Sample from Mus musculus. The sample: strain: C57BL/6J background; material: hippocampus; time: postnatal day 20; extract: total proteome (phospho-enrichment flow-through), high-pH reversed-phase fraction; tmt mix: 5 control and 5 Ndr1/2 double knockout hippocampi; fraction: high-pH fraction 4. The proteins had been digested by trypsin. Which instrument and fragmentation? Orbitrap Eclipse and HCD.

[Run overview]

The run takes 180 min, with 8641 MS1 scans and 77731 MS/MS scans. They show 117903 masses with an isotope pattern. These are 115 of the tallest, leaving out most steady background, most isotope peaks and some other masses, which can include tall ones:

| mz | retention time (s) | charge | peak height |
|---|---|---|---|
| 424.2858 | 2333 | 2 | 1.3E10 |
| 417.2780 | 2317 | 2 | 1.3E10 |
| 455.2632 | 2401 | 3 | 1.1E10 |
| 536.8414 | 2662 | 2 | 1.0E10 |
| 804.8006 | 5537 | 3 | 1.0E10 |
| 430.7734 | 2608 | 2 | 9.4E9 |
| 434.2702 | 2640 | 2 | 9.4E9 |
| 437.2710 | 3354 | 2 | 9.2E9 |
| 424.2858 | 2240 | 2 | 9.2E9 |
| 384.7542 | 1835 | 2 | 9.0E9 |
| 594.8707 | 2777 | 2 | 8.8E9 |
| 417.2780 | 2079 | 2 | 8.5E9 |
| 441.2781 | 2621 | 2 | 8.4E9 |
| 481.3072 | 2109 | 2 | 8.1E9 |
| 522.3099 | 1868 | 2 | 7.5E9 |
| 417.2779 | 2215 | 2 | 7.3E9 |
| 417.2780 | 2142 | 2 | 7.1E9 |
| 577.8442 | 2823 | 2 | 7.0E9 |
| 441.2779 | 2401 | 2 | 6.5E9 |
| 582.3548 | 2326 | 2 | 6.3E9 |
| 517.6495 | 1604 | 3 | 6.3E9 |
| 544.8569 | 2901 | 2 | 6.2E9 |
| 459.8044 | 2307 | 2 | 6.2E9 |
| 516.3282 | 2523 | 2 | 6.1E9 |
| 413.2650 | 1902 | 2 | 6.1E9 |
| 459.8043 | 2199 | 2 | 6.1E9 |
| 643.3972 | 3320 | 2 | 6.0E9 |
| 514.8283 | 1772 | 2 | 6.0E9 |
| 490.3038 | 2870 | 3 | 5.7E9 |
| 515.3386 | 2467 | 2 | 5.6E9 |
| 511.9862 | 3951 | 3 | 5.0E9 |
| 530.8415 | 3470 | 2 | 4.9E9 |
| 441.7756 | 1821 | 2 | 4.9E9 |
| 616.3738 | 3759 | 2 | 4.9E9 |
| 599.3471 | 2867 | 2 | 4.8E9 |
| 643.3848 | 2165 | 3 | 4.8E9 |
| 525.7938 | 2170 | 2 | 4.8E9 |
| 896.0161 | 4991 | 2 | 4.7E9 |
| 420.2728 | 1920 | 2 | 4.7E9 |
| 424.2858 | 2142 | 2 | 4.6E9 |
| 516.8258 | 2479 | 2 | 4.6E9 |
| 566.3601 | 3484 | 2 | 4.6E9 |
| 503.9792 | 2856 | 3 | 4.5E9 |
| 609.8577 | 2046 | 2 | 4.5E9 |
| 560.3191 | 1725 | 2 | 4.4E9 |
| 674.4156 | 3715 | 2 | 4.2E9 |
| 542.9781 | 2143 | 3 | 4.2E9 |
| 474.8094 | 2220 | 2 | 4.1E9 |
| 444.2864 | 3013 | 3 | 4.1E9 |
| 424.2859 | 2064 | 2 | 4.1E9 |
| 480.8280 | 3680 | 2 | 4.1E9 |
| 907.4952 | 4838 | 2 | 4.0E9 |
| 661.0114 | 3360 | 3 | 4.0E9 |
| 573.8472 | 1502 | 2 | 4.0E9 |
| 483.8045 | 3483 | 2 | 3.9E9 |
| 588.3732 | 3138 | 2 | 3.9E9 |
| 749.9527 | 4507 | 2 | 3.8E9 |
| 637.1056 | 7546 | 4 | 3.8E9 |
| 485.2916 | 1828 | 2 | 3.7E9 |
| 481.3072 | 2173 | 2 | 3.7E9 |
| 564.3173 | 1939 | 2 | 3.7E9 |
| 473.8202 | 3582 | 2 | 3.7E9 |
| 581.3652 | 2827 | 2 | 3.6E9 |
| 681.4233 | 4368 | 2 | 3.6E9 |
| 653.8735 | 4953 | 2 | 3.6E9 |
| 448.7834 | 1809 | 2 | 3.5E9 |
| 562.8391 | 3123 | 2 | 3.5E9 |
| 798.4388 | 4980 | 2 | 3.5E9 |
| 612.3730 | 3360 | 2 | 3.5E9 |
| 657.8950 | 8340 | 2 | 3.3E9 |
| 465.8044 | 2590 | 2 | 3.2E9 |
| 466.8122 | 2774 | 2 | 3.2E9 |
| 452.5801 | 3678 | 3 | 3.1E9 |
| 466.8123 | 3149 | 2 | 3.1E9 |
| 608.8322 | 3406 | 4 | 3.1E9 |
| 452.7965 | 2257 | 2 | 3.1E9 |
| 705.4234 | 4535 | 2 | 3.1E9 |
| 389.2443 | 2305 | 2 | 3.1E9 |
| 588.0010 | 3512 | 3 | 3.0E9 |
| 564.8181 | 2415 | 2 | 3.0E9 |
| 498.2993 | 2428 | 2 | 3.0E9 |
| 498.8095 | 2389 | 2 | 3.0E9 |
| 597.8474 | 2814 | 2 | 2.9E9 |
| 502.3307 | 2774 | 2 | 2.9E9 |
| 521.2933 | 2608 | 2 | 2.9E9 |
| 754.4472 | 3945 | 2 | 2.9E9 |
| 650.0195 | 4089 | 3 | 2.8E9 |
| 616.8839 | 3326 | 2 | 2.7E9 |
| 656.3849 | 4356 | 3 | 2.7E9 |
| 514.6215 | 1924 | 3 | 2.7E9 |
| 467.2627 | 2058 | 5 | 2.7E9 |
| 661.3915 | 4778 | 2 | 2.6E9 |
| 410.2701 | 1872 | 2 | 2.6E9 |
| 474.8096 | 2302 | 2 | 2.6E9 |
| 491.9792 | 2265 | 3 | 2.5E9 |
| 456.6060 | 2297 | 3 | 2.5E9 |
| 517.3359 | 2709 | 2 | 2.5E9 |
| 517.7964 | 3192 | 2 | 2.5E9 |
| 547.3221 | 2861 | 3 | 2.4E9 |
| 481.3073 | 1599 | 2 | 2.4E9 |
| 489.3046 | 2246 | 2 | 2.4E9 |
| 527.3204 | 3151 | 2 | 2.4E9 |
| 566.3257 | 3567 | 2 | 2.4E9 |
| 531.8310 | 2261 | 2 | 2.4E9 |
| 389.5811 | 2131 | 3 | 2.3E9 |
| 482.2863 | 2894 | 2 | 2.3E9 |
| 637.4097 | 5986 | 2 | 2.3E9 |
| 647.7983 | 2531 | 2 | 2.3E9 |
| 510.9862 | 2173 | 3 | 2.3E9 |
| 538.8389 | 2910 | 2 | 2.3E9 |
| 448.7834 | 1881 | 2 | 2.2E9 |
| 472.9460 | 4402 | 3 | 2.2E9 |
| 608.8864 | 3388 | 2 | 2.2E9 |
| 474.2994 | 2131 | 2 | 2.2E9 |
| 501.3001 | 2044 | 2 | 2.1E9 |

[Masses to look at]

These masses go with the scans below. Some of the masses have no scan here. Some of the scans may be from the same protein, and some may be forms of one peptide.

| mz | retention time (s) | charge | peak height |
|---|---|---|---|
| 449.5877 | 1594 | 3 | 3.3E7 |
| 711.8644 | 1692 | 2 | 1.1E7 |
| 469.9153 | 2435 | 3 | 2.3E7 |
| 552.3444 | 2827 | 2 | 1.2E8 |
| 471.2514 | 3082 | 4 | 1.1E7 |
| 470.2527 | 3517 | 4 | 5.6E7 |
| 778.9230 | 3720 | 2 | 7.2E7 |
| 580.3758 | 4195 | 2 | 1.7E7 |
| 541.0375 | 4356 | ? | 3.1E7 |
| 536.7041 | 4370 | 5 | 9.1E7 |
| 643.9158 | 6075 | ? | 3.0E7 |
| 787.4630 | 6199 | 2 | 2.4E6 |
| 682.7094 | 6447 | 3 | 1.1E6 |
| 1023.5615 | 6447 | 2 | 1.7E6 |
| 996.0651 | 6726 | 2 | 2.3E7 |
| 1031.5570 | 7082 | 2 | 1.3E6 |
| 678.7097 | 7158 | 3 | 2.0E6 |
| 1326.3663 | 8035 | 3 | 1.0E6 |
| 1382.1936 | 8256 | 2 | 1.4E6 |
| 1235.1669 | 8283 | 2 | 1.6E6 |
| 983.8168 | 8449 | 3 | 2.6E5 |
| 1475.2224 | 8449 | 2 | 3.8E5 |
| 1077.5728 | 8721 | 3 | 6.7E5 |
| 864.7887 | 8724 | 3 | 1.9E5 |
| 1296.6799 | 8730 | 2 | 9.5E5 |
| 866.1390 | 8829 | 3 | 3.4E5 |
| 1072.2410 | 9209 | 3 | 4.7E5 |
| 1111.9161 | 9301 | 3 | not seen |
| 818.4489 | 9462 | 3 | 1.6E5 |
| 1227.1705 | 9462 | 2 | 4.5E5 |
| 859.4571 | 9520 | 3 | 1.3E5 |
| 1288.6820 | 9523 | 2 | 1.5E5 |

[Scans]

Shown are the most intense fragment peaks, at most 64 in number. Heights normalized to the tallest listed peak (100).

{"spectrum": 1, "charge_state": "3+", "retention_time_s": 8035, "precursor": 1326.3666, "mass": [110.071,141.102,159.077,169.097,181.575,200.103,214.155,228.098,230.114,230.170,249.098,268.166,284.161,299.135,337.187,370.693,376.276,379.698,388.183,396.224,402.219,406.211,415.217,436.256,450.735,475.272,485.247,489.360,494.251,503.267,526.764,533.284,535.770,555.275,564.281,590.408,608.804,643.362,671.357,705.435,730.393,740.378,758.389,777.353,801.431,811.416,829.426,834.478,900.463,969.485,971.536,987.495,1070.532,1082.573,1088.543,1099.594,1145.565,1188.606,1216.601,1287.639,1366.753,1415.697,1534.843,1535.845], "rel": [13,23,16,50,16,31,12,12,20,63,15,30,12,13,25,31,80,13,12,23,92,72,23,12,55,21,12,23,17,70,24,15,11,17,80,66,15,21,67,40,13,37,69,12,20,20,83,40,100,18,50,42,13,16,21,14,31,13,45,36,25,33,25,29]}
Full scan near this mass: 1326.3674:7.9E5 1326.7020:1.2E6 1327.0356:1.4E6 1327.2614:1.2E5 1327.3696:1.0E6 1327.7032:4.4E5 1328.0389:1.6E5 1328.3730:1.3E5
Peaks accounted for:
mz,ion
376.276,y1
489.360,y2
590.408,y3
705.435,y4
834.478,y5
971.536,y6
1099.594,y7
1366.753,y10
1534.843,y12
402.219,b2
503.267,b3
671.357,b5
758.389,b6
829.426,b7
900.463,b8
987.495,b9
1088.543,b10
1145.565,b11
1216.601,b12
1287.639,b13
1415.697,b14
1082.573,y7-NH3
740.378,b6-H2O
811.416,b7-H2O
969.485,b9-H2O
1070.532,b10-H2O
475.272,a3
643.362,a5
730.393,a6
801.431,a7
1188.606,a12
141.102,internal PA-CO
159.077,internal AS
169.097,internal PA
200.103,internal AQ
230.114,internal ASA
268.166,internal VPA
284.161,internal SVP
337.187,internal PAPA
396.224,internal PAVQ
436.256,internal PAPAV
533.284,internal PAVQH
110.071,immonium H
230.170,whole tag
1535.845,y12 isotope
Putative IDs:
1. [TMT6plex]-GDTPASAASTGAAQIISAAGDTLSVPAPAVQHEDTIK[TMT6plex], near certain

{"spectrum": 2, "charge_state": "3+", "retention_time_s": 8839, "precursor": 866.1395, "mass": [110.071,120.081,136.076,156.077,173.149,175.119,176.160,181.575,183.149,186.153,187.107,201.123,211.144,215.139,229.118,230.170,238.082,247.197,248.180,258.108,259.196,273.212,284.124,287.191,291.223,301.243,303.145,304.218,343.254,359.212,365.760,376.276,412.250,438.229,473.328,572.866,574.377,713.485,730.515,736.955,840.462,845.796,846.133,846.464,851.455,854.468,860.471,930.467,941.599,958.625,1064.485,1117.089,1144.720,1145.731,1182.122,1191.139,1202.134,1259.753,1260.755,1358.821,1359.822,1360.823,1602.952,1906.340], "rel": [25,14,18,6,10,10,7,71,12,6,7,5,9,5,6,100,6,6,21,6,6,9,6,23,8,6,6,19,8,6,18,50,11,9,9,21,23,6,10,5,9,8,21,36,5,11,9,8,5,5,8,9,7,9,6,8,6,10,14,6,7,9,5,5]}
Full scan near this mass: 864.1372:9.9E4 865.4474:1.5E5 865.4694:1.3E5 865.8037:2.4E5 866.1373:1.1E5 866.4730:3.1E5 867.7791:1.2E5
Peaks accounted for: none
Putative IDs: no reliable match

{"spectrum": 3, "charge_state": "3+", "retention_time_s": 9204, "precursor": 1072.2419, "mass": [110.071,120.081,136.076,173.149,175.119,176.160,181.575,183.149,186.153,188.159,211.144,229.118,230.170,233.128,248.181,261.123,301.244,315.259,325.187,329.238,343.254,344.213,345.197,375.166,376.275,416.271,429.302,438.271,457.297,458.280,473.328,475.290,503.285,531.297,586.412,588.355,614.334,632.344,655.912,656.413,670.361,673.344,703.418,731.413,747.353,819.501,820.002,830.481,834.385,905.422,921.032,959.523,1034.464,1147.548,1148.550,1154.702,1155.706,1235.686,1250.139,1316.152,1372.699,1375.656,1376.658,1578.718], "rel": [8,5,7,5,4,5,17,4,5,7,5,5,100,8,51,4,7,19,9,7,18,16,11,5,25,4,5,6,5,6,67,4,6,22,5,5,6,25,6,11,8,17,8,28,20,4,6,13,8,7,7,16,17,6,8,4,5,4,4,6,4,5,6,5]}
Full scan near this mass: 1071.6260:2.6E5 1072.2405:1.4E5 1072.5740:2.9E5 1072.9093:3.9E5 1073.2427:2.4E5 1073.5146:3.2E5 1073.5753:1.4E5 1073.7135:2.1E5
Peaks accounted for:
mz,ion
376.275,y1
473.328,y2
586.412,y3
655.912,y9^2+
819.501,y12^2+
343.254,b1
503.285,b2
747.353,b4
834.385,b5
905.422,b6
1034.464,b7
1147.548,b8
1375.656,b10
315.259,a1
475.290,a2
325.187,internal PLN
438.271,internal PLNI
230.170,whole tag
820.002,y12^2+ isotope
1148.550,b8 isotope
1376.658,b10 isotope
Putative IDs:
1. [TMT6plex]-IC[Carbamidomethyl]EDSAEILDSDVLDRPLNIMIPK[TMT6plex], near certain

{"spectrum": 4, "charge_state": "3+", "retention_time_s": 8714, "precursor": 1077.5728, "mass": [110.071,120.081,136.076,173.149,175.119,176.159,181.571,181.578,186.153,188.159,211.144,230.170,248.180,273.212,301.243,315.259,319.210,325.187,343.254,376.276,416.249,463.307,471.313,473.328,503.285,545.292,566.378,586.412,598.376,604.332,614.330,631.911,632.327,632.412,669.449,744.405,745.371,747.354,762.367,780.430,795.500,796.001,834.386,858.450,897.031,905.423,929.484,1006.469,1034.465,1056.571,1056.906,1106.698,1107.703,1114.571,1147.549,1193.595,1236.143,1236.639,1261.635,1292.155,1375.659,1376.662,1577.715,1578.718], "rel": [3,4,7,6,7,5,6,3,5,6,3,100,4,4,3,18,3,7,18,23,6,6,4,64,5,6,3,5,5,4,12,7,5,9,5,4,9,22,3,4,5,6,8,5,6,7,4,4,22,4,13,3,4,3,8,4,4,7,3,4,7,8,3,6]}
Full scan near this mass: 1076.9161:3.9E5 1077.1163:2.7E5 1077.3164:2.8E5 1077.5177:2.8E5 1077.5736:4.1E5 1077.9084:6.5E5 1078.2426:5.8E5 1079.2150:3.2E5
Against scan 3, this peptide measures about 15.99 Da heavier. Shared peaks include scan 3's b5, b6, b7, b8, b10, y1, y2 and y3.
Peaks accounted for:
mz,ion
376.276,y1
473.328,y2
586.412,y3
343.254,b1
503.285,b2
632.327,b3
747.354,b4
834.386,b5
905.423,b6
1034.465,b7
1147.549,b8
1375.659,b10
1577.715,b12
669.449,y4-CH4SO
315.259,a1
604.332,a3
1006.469,a7
325.187,internal PLN
230.170,whole tag
1376.662,b10 isotope
1578.718,b12 isotope
Putative IDs:
1. [TMT6plex]-IC[Carbamidomethyl]EDSAEILDSDVLDRPLNIM[Oxidation]IPK[TMT6plex], near certain

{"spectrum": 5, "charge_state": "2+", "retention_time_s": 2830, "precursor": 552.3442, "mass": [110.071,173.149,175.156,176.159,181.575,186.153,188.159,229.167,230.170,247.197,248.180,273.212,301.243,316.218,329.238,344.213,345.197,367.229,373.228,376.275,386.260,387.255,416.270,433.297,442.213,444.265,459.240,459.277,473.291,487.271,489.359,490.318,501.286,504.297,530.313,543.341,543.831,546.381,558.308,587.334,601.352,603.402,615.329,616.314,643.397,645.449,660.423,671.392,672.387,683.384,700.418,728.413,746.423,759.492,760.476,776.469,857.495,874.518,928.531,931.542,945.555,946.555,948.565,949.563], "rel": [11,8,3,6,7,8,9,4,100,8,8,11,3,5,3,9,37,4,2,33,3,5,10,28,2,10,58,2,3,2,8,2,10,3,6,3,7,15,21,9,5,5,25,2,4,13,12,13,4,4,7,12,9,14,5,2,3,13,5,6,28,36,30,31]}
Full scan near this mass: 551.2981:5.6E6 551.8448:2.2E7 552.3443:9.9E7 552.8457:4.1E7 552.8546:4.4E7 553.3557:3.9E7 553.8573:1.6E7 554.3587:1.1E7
Peaks accounted for: none
Putative IDs: no reliable match

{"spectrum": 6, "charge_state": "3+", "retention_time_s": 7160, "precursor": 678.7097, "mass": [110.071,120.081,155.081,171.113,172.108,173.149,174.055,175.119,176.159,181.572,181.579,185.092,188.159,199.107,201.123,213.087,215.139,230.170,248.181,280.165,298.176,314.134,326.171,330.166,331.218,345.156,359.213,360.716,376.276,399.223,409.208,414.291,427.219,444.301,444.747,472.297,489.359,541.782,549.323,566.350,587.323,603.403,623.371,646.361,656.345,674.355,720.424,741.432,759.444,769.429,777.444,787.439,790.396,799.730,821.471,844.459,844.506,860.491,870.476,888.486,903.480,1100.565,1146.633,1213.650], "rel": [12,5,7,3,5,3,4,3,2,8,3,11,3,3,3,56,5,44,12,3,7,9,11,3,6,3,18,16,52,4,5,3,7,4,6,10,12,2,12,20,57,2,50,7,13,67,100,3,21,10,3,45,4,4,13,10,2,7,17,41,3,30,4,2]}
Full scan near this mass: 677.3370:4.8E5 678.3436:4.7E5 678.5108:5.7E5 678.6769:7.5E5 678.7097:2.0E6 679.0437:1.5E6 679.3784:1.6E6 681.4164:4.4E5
Peaks accounted for:
mz,ion
376.276,y1
566.350,y2
623.371,y3
720.424,y4
360.716,y4^2+
821.471,y5
1146.633,y8
359.213,b1
472.297,b2
587.323,b3
674.355,b4
787.439,b5
888.486,b6
1100.565,b8
1213.650,b9
549.323,y2-NH3
656.345,b4-H2O
769.429,b5-H2O
870.476,b6-H2O
331.218,a1
444.301,a2
646.361,a4
759.444,a5
860.491,a6
155.081,internal PG
171.113,internal TP-CO
185.092,internal PD-CO
199.107,internal TP
201.123,internal SI
213.087,internal PD
215.139,internal IT
314.134,internal TPD
326.171,internal PDI
330.166,internal DIT
345.156,internal PGW[Trp->Kynurenin]
399.223,internal SITP
427.219,internal ITPD
230.170,whole tag
Putative IDs:
1. [TMT6plex]-ELDSITPDITPGW[Trp->Kynurenin]K[TMT6plex], very likely

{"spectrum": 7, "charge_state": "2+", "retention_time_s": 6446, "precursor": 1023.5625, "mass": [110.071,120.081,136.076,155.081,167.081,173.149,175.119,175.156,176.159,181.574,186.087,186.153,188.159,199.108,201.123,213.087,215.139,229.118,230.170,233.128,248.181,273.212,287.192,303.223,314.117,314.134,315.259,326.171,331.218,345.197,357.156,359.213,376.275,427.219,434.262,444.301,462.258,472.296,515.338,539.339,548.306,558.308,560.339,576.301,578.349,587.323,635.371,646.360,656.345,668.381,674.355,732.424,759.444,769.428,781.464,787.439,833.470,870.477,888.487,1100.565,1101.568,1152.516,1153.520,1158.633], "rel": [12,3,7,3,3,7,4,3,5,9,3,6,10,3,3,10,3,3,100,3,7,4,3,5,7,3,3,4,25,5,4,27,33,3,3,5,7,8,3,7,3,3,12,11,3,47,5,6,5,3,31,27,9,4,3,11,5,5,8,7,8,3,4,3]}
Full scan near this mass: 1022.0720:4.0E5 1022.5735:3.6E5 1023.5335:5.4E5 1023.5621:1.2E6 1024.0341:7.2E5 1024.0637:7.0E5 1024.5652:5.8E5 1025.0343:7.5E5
Against scan 6, this peptide measures about 12.00 Da heavier. Recurring here: that scan's b1, b2, b3, b4, b5, b6, b8 and y1. Moved by the same mass: that scan's y2 to 578.349, y3 to 635.371, y4 to 732.424, y5 to 833.470, y8 to 1158.633.
Peaks accounted for:
mz,ion
376.275,y1
578.349,y2
635.371,y3
732.424,y4
833.470,y5
1158.633,y8
359.213,b1
472.296,b2
587.323,b3
674.355,b4
787.439,b5
888.487,b6
1100.565,b8
560.339,y2-H2O
656.345,b4-H2O
769.428,b5-H2O
870.477,b6-H2O
331.218,a1
444.301,a2
646.360,a4
759.444,a5
155.081,internal PG
199.108,internal TP
201.123,internal SI
213.087,internal PD
215.139,internal IT
229.118,internal LD
314.134,internal TPD
326.171,internal PDI
357.156,internal PGW[Oxidation]
427.219,internal ITPD
230.170,whole tag
1101.568,b8 isotope
Putative IDs:
1. [TMT6plex]-ELDSITPDITPGW[Oxidation]K[TMT6plex], very likely

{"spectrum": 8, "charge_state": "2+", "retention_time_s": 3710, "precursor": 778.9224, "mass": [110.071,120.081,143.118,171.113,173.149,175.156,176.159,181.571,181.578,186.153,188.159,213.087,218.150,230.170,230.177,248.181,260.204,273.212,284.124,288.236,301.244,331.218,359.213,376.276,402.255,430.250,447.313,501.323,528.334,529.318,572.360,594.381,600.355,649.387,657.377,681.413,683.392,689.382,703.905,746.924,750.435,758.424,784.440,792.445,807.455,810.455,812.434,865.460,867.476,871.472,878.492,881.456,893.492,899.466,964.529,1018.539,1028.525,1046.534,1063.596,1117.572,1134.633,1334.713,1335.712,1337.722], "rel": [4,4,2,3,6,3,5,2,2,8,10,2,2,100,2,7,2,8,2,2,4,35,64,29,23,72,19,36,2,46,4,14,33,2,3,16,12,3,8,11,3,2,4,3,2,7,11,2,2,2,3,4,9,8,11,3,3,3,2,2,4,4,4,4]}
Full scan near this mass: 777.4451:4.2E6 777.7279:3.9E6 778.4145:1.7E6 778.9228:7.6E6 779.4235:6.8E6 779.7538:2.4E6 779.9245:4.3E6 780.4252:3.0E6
Peaks accounted for:
mz,ion
376.276,y1
447.313,y2
594.381,y3
681.413,y4
810.455,y5
1028.525,y7
359.213,b1
430.250,b2
529.318,b3
600.355,b4
792.445,y5-H2O
893.492,y6-CH4SO
964.529,y7-CH4SO
1063.596,y8-CH4SO
1134.633,y9-CH4SO
683.392,b5-CH4SO
812.434,b6-CH4SO
899.466,b7-CH4SO
1046.534,b8-CH4SO
1117.572,b9-CH4SO
331.218,a1
402.255,a2
501.323,a3
572.360,a4
746.924,precursor-CH4SO^2+
143.118,internal AV-CO
171.113,internal AV
120.081,immonium F
230.170,whole tag
Putative IDs:
1. [TMT6plex]-EAVAM[Oxidation]ESFAK[TMT6plex], near certain

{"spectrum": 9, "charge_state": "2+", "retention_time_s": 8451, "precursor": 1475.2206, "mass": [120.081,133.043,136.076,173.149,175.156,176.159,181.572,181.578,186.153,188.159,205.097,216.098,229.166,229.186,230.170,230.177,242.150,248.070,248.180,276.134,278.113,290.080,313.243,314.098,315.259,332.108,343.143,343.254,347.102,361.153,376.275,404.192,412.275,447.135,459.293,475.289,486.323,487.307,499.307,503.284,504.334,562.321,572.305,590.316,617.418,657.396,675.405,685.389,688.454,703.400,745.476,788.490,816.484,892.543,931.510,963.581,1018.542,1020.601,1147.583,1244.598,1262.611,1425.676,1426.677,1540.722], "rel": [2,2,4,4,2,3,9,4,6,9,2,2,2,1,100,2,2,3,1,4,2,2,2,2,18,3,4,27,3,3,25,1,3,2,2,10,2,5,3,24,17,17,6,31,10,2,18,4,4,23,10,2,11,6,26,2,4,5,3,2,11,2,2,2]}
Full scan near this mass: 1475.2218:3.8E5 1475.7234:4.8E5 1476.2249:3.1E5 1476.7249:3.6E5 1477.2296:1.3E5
Peaks accounted for:
mz,ion
376.275,y1
504.334,y2
617.418,y3
688.454,y4
745.476,y5
892.543,y6
963.581,y7
1020.601,y8
343.254,b1
503.284,b2
590.316,b3
703.400,b4
816.484,b5
931.510,b6
1018.542,b7
1147.583,b8
1262.611,b9
1425.676,b10
486.323,y2-H2O
487.307,y2-NH3
572.305,b3-H2O
685.389,b4-H2O
1244.598,b9-H2O
315.259,a1
475.289,a2
562.321,a3
675.405,a4
788.490,a5
205.097,internal FG
216.098,internal NT
242.150,internal LQ
248.070,internal C[Carbamidomethyl]S
276.134,internal GAF
278.113,internal YN
290.080,internal C[Carbamidomethyl]E
314.098,internal DSE-H2O
332.108,internal DSE
343.143,internal C[Carbamidomethyl]SL-H2O
347.102,internal C[Carbamidomethyl]EG
361.153,internal C[Carbamidomethyl]SL
447.135,internal DSED
120.081,immonium F
133.043,immonium C(cam)
136.076,immonium Y
230.170,whole tag
1426.677,b10 isotope
Putative IDs:
1. [TMT6plex]-LC[Carbamidomethyl]SLLDSEDYNTC[Carbamidomethyl]EGAFGALQK[TMT6plex], near certain

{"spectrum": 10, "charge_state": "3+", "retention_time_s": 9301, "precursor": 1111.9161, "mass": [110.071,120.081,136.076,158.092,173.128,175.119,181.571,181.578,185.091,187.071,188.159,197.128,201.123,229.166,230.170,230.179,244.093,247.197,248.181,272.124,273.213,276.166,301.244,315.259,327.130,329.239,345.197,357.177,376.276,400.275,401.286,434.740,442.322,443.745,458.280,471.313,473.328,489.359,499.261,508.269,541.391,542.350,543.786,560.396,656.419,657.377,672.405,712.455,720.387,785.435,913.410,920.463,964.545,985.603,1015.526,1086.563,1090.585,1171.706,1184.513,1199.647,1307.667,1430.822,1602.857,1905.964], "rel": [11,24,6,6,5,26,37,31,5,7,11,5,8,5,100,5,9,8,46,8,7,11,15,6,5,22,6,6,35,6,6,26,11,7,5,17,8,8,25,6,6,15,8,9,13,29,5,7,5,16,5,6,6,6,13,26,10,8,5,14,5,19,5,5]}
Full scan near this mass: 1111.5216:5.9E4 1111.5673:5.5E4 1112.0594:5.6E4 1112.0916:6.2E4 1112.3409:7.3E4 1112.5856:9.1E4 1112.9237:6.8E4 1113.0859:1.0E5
Peaks accounted for:
mz,ion
175.119,y1
401.286,y3
672.405,y6
985.603,y9
1171.706,y11
1430.822,y14
1602.857,y16
329.239,b1
442.322,b2
541.391,b3
656.419,b4
158.092,y1-NH3
785.435,b5-H2O
301.244,a1
1090.585,precursor-CH4SO^3+
230.170,whole tag
Putative IDs:
1. [TMT6plex]-VLVDM[Oxidation]SRVQDDEVGDGTTSVTVLAAELLR, very likely

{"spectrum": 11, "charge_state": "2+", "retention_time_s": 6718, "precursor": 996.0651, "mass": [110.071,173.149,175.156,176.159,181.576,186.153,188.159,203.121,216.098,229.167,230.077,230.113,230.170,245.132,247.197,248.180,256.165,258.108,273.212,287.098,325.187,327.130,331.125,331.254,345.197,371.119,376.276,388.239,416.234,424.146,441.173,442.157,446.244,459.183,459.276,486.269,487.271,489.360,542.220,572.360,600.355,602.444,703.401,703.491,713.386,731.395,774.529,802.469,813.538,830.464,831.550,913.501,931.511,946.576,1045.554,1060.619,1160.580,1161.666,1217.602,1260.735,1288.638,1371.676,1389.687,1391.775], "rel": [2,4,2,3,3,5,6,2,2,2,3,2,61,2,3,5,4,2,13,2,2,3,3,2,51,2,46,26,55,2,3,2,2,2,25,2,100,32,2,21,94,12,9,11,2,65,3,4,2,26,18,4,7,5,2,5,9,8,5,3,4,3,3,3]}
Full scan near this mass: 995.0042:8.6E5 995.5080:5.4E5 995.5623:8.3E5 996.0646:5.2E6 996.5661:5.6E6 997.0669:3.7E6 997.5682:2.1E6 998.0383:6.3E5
Peaks accounted for:
mz,ion
376.276,y1
489.360,y2
602.444,y3
703.491,y4
774.529,y5
831.550,y6
946.576,y7
1060.619,y8
1161.666,y9
1260.735,y10
1391.775,y11
345.197,b1
416.234,b2
487.271,b3
600.355,b4
731.395,b5
830.464,b6
931.511,b7
1045.554,b8
1160.580,b9
1217.602,b10
1288.638,b11
1389.687,b12
813.538,y6-H2O
713.386,b5-H2O
913.501,b7-H2O
1371.676,b12-H2O
388.239,a2
459.276,a3
572.360,a4
703.401,a5
802.469,a6
216.098,internal TN
230.077,internal ND
230.113,internal GAT
245.132,internal LM
256.165,internal AAL
287.098,internal NDG
331.125,internal TND
230.170,whole tag
Putative IDs:
1. [TMT6plex]-DAALMVTNDGATILK[TMT6plex], near certain

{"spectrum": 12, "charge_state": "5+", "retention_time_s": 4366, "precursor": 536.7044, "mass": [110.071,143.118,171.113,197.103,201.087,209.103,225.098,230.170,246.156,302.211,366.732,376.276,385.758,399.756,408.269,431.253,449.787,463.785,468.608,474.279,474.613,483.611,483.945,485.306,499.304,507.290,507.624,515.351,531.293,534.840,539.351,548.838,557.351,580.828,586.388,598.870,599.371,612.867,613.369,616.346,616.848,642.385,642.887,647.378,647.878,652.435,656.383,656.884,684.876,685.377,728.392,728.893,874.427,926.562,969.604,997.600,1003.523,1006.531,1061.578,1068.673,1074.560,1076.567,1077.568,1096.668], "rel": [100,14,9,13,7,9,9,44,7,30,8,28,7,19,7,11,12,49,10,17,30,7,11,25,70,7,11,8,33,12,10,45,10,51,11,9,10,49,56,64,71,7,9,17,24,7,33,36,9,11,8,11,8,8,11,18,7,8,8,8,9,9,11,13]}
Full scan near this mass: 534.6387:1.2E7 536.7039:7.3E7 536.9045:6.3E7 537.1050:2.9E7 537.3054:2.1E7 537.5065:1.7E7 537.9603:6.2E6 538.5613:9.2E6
Peaks accounted for:
mz,ion
376.276,y1
302.211,y3^2+
366.732,y4^2+
431.253,y5^2+
1061.578,y7
531.293,y7^2+
580.828,y8^2+
616.346,y9^2+
684.876,y10^2+
728.392,y11^2+
399.756,b5^2+
926.562,b6
463.785,b6^2+
997.600,b7
499.304,b7^2+
1096.668,b8
548.838,b8^2+
612.867,b9^2+
656.383,b10^2+
483.611,b11^3+
507.290,b12^3+
1074.560,b18^2+
515.351,y2-NH3
586.388,y3-NH3
539.351,b3-NH3
652.435,b4-NH3
647.378,b10-H2O^2+
969.604,a7
1068.673,a8
143.118,internal GI-CO
171.113,internal GI
197.103,internal SH-CO
201.087,internal AE
209.103,internal HA
225.098,internal SH
110.071,immonium H
230.170,whole tag
483.945,b11^3+ isotope
507.624,b12^3+ isotope
613.369,b9^2+ isotope
616.848,y9^2+ isotope
647.878,b10-H2O^2+ isotope
656.884,b10^2+ isotope
685.377,y10^2+ isotope
728.893,y11^2+ isotope
Putative IDs:
1. [TMT6plex]-LRGIEQAVQSHAVAEEEARK[TMT6plex], near certain

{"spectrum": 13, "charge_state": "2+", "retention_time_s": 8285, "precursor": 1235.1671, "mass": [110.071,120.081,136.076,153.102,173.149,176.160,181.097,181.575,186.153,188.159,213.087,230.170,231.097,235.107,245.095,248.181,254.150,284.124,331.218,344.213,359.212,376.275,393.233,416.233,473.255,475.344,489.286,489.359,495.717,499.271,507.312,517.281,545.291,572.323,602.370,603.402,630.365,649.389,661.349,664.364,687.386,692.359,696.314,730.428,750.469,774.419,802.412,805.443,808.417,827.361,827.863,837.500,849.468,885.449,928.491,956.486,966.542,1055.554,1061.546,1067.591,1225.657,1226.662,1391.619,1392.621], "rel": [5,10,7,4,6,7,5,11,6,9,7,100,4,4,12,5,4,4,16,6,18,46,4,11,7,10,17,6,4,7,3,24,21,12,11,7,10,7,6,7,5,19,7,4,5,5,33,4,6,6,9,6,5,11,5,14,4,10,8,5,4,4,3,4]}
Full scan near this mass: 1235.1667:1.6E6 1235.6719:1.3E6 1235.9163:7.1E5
Peaks accounted for:
mz,ion
376.275,y1
475.344,y2
603.402,y3
750.469,y4
837.500,y5
966.542,y6
1067.591,y7
359.212,b1
416.233,b2
517.281,b3
630.365,b4
687.386,b5
802.412,b6
499.271,b3-H2O
885.449,b7-CH4SO
956.486,b8-CH4SO
1055.554,b9-CH4SO
1225.657,b11-CH4SO
331.218,a1
489.286,a3
602.370,a4
774.419,a6
1226.662,precursor-NH3^2+
120.081,immonium F
230.170,whole tag
Putative IDs:
1. [TMT6plex]-EGTIGDM[Oxidation]AVLGITESFQVK[TMT6plex], near certain

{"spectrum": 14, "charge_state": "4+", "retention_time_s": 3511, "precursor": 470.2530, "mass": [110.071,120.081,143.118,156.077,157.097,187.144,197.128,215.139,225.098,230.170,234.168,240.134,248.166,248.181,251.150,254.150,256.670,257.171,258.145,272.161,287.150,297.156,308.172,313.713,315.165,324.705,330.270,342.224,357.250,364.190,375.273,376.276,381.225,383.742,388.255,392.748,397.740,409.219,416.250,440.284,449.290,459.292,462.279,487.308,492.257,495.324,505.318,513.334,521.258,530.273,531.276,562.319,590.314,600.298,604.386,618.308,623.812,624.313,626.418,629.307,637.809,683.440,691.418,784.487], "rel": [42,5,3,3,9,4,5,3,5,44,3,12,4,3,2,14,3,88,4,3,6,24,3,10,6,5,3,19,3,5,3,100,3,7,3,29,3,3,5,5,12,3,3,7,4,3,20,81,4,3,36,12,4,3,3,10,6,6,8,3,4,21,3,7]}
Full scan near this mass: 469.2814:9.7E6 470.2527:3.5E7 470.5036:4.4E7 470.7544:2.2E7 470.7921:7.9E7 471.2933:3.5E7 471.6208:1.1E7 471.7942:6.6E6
Peaks accounted for:
mz,ion
376.276,y1
505.318,y2
604.386,y3
691.418,y4
562.319,y7^2+
416.250,b1
531.276,b2
618.308,b3
637.809,b8^2+
487.308,y2-H2O
600.298,b3-H2O
521.258,b6-NH3^2+
388.255,a1
590.314,a3
110.071,immonium H
120.081,immonium F
230.170,whole tag
Putative IDs:
1. [TMT6plex]-WDSHFRESVEK[TMT6plex], near certain

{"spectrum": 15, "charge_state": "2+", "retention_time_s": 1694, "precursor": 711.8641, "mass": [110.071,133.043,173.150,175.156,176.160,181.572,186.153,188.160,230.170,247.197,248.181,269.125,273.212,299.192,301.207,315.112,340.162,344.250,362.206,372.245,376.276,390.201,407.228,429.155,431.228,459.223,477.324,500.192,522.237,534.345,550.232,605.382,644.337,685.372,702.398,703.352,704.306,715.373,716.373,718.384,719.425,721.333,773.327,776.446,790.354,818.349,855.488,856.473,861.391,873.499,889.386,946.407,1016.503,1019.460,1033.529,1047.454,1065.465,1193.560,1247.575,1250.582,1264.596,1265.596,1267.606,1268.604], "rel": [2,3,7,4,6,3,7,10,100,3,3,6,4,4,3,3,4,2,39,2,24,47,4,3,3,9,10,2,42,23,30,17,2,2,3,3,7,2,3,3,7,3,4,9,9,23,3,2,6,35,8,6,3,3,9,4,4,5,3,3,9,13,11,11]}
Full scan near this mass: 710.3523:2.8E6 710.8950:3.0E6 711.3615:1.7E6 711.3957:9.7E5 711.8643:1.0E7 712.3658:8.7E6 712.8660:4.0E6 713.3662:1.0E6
Peaks accounted for:
mz,ion
376.276,y1
477.324,y2
534.345,y3
605.382,y4
719.425,y5
776.446,y6
873.499,y7
1033.529,y8
390.201,b1
550.232,b2
704.306,b4
818.349,b5
889.386,b6
946.407,b7
1047.454,b8
702.398,y5-NH3
855.488,y7-H2O
856.473,y7-NH3
1016.503,y8-NH3
362.206,a1
522.237,a2
790.354,a5
861.391,a6
1019.460,a8
703.352,precursor-NH3^2+
269.125,internal PGN
315.112,internal C[Carbamidomethyl]PG
340.162,internal PGNA
429.155,internal C[Carbamidomethyl]PGN
133.043,immonium C(cam)
230.170,whole tag
Putative IDs:
1. [TMT6plex]-C[Carbamidomethyl]C[Carbamidomethyl]PGNAGTK[TMT6plex], near certain

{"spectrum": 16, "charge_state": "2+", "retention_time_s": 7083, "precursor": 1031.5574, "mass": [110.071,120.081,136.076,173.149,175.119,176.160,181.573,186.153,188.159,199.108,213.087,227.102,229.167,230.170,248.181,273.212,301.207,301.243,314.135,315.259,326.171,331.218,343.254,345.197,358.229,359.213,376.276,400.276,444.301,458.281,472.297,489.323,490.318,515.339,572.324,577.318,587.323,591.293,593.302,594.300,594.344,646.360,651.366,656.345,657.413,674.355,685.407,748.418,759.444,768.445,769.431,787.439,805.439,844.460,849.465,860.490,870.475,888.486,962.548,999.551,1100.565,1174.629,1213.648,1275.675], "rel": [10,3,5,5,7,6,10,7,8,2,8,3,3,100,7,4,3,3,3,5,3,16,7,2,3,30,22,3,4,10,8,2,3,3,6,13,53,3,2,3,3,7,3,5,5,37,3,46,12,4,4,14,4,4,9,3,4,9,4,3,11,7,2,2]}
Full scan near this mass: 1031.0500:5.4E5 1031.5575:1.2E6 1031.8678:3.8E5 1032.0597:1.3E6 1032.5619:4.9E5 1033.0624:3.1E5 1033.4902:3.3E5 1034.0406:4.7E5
Relative to scan 7, this peptide measures about 15.99 Da heavier. Shared peaks include that scan's b1, b2, b3, b4, b5, b6, b8 and y1. Shifted by that mass: that scan's y2 to 594.344, y3 to 651.366, y4 to 748.418, y5 to 849.465, y8 to 1174.629.
Peaks accounted for:
mz,ion
376.276,y1
594.344,y2
651.366,y3
748.418,y4
849.465,y5
962.548,y6
1174.629,y8
1275.675,y9
359.213,b1
472.297,b2
587.323,b3
674.355,b4
787.439,b5
888.486,b6
1100.565,b8
1213.648,b9
577.318,y2-NH3
656.345,b4-H2O
769.431,b5-H2O
870.475,b6-H2O
331.218,a1
444.301,a2
646.360,a4
759.444,a5
860.490,a6
199.108,internal TP
213.087,internal PD
314.135,internal TPD
326.171,internal PDI
230.170,whole tag
Putative IDs:
1. [TMT6plex]-ELDSITPDITPGW[Dioxidation]K[TMT6plex], very likely

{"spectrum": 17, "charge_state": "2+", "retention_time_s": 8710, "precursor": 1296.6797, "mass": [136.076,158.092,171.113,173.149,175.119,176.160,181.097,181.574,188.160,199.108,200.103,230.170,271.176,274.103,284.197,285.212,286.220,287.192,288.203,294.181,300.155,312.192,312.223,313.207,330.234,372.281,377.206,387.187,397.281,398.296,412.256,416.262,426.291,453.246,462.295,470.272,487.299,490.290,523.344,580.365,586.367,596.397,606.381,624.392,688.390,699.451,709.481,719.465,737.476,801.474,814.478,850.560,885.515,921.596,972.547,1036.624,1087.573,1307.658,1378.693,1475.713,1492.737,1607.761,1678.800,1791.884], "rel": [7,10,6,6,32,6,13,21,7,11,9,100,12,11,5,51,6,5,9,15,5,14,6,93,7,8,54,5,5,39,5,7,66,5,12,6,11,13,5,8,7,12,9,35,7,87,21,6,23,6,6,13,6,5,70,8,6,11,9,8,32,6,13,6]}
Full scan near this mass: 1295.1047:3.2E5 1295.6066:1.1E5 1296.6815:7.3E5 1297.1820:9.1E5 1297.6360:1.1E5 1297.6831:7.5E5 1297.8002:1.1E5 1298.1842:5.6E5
Peaks accounted for:
mz,ion
175.119,y1
288.203,y2
416.262,y3
487.299,y4
586.367,y5
699.451,y6
814.478,y7
885.515,y8
972.547,y9
1087.573,y10
1307.658,y12
1378.693,y13
1492.737,y14
1607.761,y15
1678.800,y16
1791.884,y17
377.206,b1
490.290,b2
688.390,b4
801.474,b5
158.092,y1-NH3
271.176,y2-NH3
470.272,y4-NH3
1475.713,y14-NH3
426.291,b2-CH4SO
523.344,b3-CH4SO
624.392,b4-CH4SO
737.476,b5-CH4SO
850.560,b6-CH4SO
921.596,b7-CH4SO
1036.624,b8-CH4SO
462.295,a2
171.113,internal VA
181.097,internal PT-H2O
199.108,internal PT
200.103,internal AQ
274.103,internal DSA
284.197,internal LVA
294.181,internal LPT-H2O
300.155,internal IAD
312.192,internal LPT
387.187,internal SADL
412.256,internal LVAQ
136.076,immonium Y
230.170,whole tag
Putative IDs:
1. [TMT6plex]-M[Oxidation]LPTIIADNAGYDSADLVAQLR, near certain

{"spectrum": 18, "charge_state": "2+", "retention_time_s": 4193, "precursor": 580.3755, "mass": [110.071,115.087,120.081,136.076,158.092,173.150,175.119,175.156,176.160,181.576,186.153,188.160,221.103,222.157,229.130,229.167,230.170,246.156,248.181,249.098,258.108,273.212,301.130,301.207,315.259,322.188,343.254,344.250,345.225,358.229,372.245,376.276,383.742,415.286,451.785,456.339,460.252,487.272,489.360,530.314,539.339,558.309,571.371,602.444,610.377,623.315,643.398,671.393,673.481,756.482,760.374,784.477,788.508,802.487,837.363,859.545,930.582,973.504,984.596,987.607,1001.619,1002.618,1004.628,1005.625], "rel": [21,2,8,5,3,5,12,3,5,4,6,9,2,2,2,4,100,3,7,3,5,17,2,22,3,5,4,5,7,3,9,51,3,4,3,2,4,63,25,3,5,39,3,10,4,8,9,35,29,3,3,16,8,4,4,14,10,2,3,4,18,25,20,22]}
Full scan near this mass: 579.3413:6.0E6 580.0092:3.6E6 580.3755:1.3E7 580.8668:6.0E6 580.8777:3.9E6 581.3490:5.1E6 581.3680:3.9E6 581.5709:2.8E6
Peaks accounted for:
mz,ion
376.276,y1
489.360,y2
602.444,y3
673.481,y4
788.508,y5
859.545,y6
301.207,b1
372.245,b2
487.272,b3
558.309,b4
671.393,b5
784.477,b6
273.212,a1
344.250,a2
530.314,a4
643.398,a5
756.482,a6
571.371,precursor-H2O^2+
258.108,internal ADA
230.170,whole tag
Putative IDs:
1. [TMT6plex]-AADALLK[TMT6plex], near certain

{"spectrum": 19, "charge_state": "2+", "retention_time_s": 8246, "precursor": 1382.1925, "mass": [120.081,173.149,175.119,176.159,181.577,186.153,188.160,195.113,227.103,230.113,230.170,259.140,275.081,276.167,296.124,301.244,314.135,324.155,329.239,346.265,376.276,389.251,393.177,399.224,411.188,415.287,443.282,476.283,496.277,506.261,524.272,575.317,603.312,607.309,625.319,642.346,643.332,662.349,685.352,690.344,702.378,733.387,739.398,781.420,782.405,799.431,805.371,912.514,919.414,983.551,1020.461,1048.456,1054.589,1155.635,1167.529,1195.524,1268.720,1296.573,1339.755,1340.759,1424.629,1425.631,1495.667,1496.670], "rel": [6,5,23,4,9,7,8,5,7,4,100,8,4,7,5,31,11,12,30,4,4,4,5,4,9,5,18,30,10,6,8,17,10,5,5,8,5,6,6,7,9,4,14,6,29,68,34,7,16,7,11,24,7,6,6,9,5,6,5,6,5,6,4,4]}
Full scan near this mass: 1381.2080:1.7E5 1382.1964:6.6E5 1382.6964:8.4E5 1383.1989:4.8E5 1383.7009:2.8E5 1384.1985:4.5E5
Peaks accounted for:
mz,ion
175.119,y1
276.167,y2
389.251,y3
476.283,y4
702.378,y6
799.431,y7
912.514,y8
983.551,y9
1054.589,y10
1155.635,y11
1268.720,y12
1339.755,y13
329.239,b1
443.282,b2
603.312,b3
690.344,b4
805.371,b5
919.414,b6
1048.456,b7
1195.524,b8
1296.573,b9
1424.629,b10
1495.667,b11
259.140,y2-NH3
685.352,y6-NH3
781.420,y7-H2O
782.405,y7-NH3
301.244,a1
415.287,a2
575.317,a3
662.349,a4
1020.461,a7
1167.529,a8
195.113,internal PP
227.103,internal PE
230.113,internal TQ
275.081,internal NC[Carbamidomethyl]
296.124,internal PES-H2O
314.135,internal PES
324.155,internal PPE
411.188,internal PPES
524.272,internal PPESL
625.319,internal PPESLT
120.081,immonium F
230.170,whole tag
1340.759,y13 isotope
1425.631,b10 isotope
1496.670,b11 isotope
Putative IDs:
1. [TMT6plex]-VNC[Carbamidomethyl]SDNEFTQALTAAIPPESLTR, near certain

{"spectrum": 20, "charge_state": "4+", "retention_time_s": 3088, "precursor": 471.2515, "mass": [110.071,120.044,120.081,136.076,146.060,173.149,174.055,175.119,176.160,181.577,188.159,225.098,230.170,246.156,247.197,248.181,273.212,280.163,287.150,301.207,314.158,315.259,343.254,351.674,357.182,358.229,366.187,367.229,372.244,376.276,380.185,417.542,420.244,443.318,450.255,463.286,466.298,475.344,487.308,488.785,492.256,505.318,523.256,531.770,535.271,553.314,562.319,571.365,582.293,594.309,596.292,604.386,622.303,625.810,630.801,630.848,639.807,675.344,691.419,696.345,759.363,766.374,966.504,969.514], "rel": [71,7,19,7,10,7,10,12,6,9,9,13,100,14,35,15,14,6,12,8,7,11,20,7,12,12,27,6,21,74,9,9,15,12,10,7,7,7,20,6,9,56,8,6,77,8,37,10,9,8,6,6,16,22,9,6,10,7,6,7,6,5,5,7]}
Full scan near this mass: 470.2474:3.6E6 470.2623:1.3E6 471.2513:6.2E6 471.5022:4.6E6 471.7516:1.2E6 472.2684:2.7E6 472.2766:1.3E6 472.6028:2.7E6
Relative to scan 14, the neutral mass is about 3.99 Da heavier. The peaks in common include scan 14's y1, y2, y3, y4 and y7^2+. Moved by the same mass, divided by the ion's charge: scan 14's b1 to 420.244, b2 to 535.271, b3 to 622.303, b8^2+ to 639.807.
Peaks accounted for:
mz,ion
376.276,y1
505.318,y2
604.386,y3
691.419,y4
488.785,y6^2+
562.319,y7^2+
630.848,y8^2+
420.244,b1
535.271,b2
622.303,b3
759.363,b4
380.185,b4^2+
531.770,b6^2+
596.292,b7^2+
639.807,b8^2+
487.308,y2-H2O
553.314,y7-H2O^2+
523.256,b6-NH3^2+
630.801,b8-H2O^2+
594.309,a3
225.098,internal SH
110.071,immonium H
120.081,immonium F
230.170,whole tag
Putative IDs:
1. [TMT6plex]-W[Trp->Kynurenin]DSHFRESVEK[TMT6plex], very likely

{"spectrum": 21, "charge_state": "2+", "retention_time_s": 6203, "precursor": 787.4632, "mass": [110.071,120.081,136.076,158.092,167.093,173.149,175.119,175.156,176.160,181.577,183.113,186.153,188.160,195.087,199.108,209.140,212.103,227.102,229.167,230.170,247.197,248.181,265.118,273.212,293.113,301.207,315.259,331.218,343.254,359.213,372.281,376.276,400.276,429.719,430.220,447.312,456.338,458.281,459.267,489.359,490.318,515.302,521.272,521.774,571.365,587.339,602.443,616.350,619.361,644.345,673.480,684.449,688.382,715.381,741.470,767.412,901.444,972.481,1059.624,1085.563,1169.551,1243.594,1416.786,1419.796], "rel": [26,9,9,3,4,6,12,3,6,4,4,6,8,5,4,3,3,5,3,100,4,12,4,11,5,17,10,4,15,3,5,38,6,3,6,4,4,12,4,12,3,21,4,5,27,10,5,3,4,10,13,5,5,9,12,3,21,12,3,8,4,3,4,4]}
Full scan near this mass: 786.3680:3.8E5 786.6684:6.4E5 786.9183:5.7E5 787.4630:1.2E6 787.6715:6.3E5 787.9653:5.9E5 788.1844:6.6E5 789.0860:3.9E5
Relative to scan 18, this peptide measures about 414.18 Da heavier. Shared peaks include scan 18's b1, y1, y2, y3 and y4. Shifted by that mass: that scan's b3 to 901.444 (b7 here), b4 to 972.481 (b8 here), b5 to 1085.563 (b9 here).
Peaks accounted for:
mz,ion
376.276,y1
489.359,y2
602.443,y3
673.480,y4
1059.624,y8
301.207,b1
400.276,b2
515.302,b3
644.345,b4
715.381,b5
901.444,b7
972.481,b8
1085.563,b9
273.212,a1
372.281,a2
616.350,a4
230.170,whole tag
Putative IDs:
1. [TMT6plex]-AVDEAADALLK[TMT6plex], near certain

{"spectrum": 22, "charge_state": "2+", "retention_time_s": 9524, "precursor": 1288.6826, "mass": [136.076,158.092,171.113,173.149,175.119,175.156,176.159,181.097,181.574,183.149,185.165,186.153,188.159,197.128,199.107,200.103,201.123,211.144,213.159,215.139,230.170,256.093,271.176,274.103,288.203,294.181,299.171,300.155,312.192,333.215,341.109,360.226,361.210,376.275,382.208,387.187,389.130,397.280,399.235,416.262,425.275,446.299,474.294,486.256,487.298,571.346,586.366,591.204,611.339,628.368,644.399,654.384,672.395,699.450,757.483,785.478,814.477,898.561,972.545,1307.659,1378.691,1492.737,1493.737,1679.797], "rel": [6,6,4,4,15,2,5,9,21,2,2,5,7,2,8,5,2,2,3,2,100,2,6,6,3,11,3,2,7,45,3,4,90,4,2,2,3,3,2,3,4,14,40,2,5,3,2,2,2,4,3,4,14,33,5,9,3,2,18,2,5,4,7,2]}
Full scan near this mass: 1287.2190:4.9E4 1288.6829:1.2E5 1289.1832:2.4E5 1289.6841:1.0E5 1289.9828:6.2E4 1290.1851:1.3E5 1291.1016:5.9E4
Compared with scan 17, the neutral mass is about 15.99 Da lighter. The peaks in common include scan 17's y4, y5, y6, y7, y9, y12, y13 and y14. Moved by the same mass: that scan's b1 to 361.210, b2 to 474.294, b4 to 672.395, b5 to 785.478.
Peaks accounted for:
mz,ion
175.119,y1
288.203,y2
416.262,y3
487.298,y4
586.366,y5
699.450,y6
814.477,y7
972.545,y9
1307.659,y12
1378.691,y13
1492.737,y14
361.210,b1
474.294,b2
571.346,b3
672.395,b4
785.478,b5
898.561,b6
158.092,y1-NH3
271.176,y2-NH3
399.235,y3-NH3
654.384,b4-H2O
333.215,a1
446.299,a2
644.399,a4
757.483,a5
171.113,internal VA
181.097,internal PT-H2O
183.149,internal LP-CO
185.165,internal LV-CO
197.128,internal TI-H2O
199.107,internal PT
200.103,internal AQ
211.144,internal LP
213.159,internal LV
215.139,internal TI
256.093,internal DSA-H2O
274.103,internal DSA
294.181,internal LPT-H2O
299.171,internal VAQ
300.155,internal IAD
312.192,internal LPT
387.187,internal SADL
389.130,internal DSAD
425.275,internal LPTI
611.339,internal PTIIAD
136.076,immonium Y
230.170,whole tag
1493.737,y14 isotope
Putative IDs:
1. [TMT6plex]-MLPTIIADNAGYDSADLVAQLR, near certain

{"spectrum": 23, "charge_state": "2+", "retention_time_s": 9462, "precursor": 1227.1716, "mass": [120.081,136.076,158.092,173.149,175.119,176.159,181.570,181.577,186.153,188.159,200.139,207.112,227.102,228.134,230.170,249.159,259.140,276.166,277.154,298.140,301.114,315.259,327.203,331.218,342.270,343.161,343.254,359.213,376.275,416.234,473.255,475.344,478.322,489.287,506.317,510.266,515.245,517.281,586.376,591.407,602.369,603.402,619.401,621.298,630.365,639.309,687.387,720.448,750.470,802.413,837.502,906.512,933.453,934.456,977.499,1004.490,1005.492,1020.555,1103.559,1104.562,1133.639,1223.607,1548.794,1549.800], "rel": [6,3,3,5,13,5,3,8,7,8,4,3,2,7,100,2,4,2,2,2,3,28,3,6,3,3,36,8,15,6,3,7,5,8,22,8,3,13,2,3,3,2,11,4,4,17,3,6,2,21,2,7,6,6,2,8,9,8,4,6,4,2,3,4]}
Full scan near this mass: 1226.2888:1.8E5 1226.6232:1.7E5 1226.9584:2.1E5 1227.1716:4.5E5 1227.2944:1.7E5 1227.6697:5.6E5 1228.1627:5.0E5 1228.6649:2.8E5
Against scan 13, this peptide measures about 15.99 Da lighter. Shared peaks include that scan's b4, b5, b6, y1, y2, y3, y4 and y5.
Peaks accounted for:
mz,ion
376.275,y1
475.344,y2
603.402,y3
750.470,y4
837.502,y5
359.213,b1
416.234,b2
517.281,b3
630.365,b4
687.387,b5
802.413,b6
933.453,b7
1004.490,b8
1103.559,b9
586.376,y3-NH3
331.218,a1
489.287,a3
602.369,a4
120.081,immonium F
230.170,whole tag
934.456,b7 isotope
1005.492,b8 isotope
Putative IDs:
1. [TMT6plex]-EGTIGDMAVLGITESFQVK[TMT6plex], near certain
Looks chimeric with: [TMT6plex]-IYLTADNLVLNLQDESFTR/2 at m/z 1227.66, with y1 175.119, y2 276.166, b2 506.317, y4 510.266, b3 619.401, y5 639.309, b4 720.448, b6 906.512, b7 1020.555, b8 1133.639, y13 1548.794

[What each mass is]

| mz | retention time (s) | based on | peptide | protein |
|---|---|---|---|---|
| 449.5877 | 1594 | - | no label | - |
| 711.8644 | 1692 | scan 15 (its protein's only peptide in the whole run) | [TMT6plex]-C[Carbamidomethyl]C[Carbamidomethyl]PGNAGTK[TMT6plex] | Lage3 (rests on one peptide) |
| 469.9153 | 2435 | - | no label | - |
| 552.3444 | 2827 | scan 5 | no label | - |
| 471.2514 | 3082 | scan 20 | [TMT6plex]-W[Trp->Kynurenin]DSHFRESVEK[TMT6plex] | Immt |
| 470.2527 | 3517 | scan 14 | [TMT6plex]-WDSHFRESVEK[TMT6plex] | Immt |
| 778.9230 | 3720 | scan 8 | [TMT6plex]-EAVAM[Oxidation]ESFAK[TMT6plex] | Cct2 |
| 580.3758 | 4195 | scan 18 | [TMT6plex]-AADALLK[TMT6plex] | Immt (or a close relative) |
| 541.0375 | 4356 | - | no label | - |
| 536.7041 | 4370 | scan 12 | [TMT6plex]-LRGIEQAVQSHAVAEEEARK[TMT6plex] | Immt |
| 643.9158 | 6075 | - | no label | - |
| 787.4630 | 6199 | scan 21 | [TMT6plex]-AVDEAADALLK[TMT6plex] | Immt |
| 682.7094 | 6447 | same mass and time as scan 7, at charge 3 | [TMT6plex]-ELDSITPDITPGW[Oxidation]K[TMT6plex] | Immt |
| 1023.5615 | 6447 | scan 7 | [TMT6plex]-ELDSITPDITPGW[Oxidation]K[TMT6plex] | Immt |
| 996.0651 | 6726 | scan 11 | [TMT6plex]-DAALMVTNDGATILK[TMT6plex] | Cct2 |
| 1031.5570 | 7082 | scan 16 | [TMT6plex]-ELDSITPDITPGW[Dioxidation]K[TMT6plex] | Immt |
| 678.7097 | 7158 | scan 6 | [TMT6plex]-ELDSITPDITPGW[Trp->Kynurenin]K[TMT6plex] | Immt |
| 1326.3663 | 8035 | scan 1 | [TMT6plex]-GDTPASAASTGAAQIISAAGDTLSVPAPAVQHEDTIK[TMT6plex] | Immt |
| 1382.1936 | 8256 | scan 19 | [TMT6plex]-VNC[Carbamidomethyl]SDNEFTQALTAAIPPESLTR | Immt |
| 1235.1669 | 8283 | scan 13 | [TMT6plex]-EGTIGDM[Oxidation]AVLGITESFQVK[TMT6plex] | Cct2 |
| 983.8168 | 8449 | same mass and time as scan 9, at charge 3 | [TMT6plex]-LC[Carbamidomethyl]SLLDSEDYNTC[Carbamidomethyl]EGAFGALQK[TMT6plex] | Tnpo1 |
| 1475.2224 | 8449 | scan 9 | [TMT6plex]-LC[Carbamidomethyl]SLLDSEDYNTC[Carbamidomethyl]EGAFGALQK[TMT6plex] | Tnpo1 |
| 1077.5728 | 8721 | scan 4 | [TMT6plex]-IC[Carbamidomethyl]EDSAEILDSDVLDRPLNIM[Oxidation]IPK[TMT6plex] | Tnpo1 |
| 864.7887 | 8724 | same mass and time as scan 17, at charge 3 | [TMT6plex]-M[Oxidation]LPTIIADNAGYDSADLVAQLR | Cct2 |
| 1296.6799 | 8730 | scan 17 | [TMT6plex]-M[Oxidation]LPTIIADNAGYDSADLVAQLR | Cct2 |
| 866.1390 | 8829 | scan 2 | no label | - |
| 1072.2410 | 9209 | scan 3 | [TMT6plex]-IC[Carbamidomethyl]EDSAEILDSDVLDRPLNIMIPK[TMT6plex] | Tnpo1 |
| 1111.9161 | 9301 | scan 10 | [TMT6plex]-VLVDM[Oxidation]SRVQDDEVGDGTTSVTVLAAELLR | Cct2 |
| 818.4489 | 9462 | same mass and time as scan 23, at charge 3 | [TMT6plex]-EGTIGDMAVLGITESFQVK[TMT6plex] | Cct2 |
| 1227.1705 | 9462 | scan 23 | [TMT6plex]-EGTIGDMAVLGITESFQVK[TMT6plex] | Cct2 |
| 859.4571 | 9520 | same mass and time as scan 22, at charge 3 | [TMT6plex]-MLPTIIADNAGYDSADLVAQLR | Cct2 |
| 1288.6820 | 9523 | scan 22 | [TMT6plex]-MLPTIIADNAGYDSADLVAQLR | Cct2 |

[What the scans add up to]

- Scans 1, 6, 7, 12, 14, 16, 18, 19, 20 and 21: 7 peptides of MICOS complex subunit Mic60 (Immt, Q8CAQ8). These scans cover residues 67-77, 133-169, 286-296, 371-384, 545-564 and 600-622 of its 757 residues. 1 of the peptides could also come from a close relative.
- Scans 3, 4 and 9: 2 peptides of Transportin-1 (Tnpo1, Q8BFY9). These scans cover residues 141-186 of its 898 residues.
- Scans 8, 10, 11, 13, 17, 22 and 23: 5 peptides of T-complex protein 1 subunit beta (Cct2, P80314). These scans cover residues 58-72, 83-111, 432-441, 445-466 and 482-500 of its 535 residues.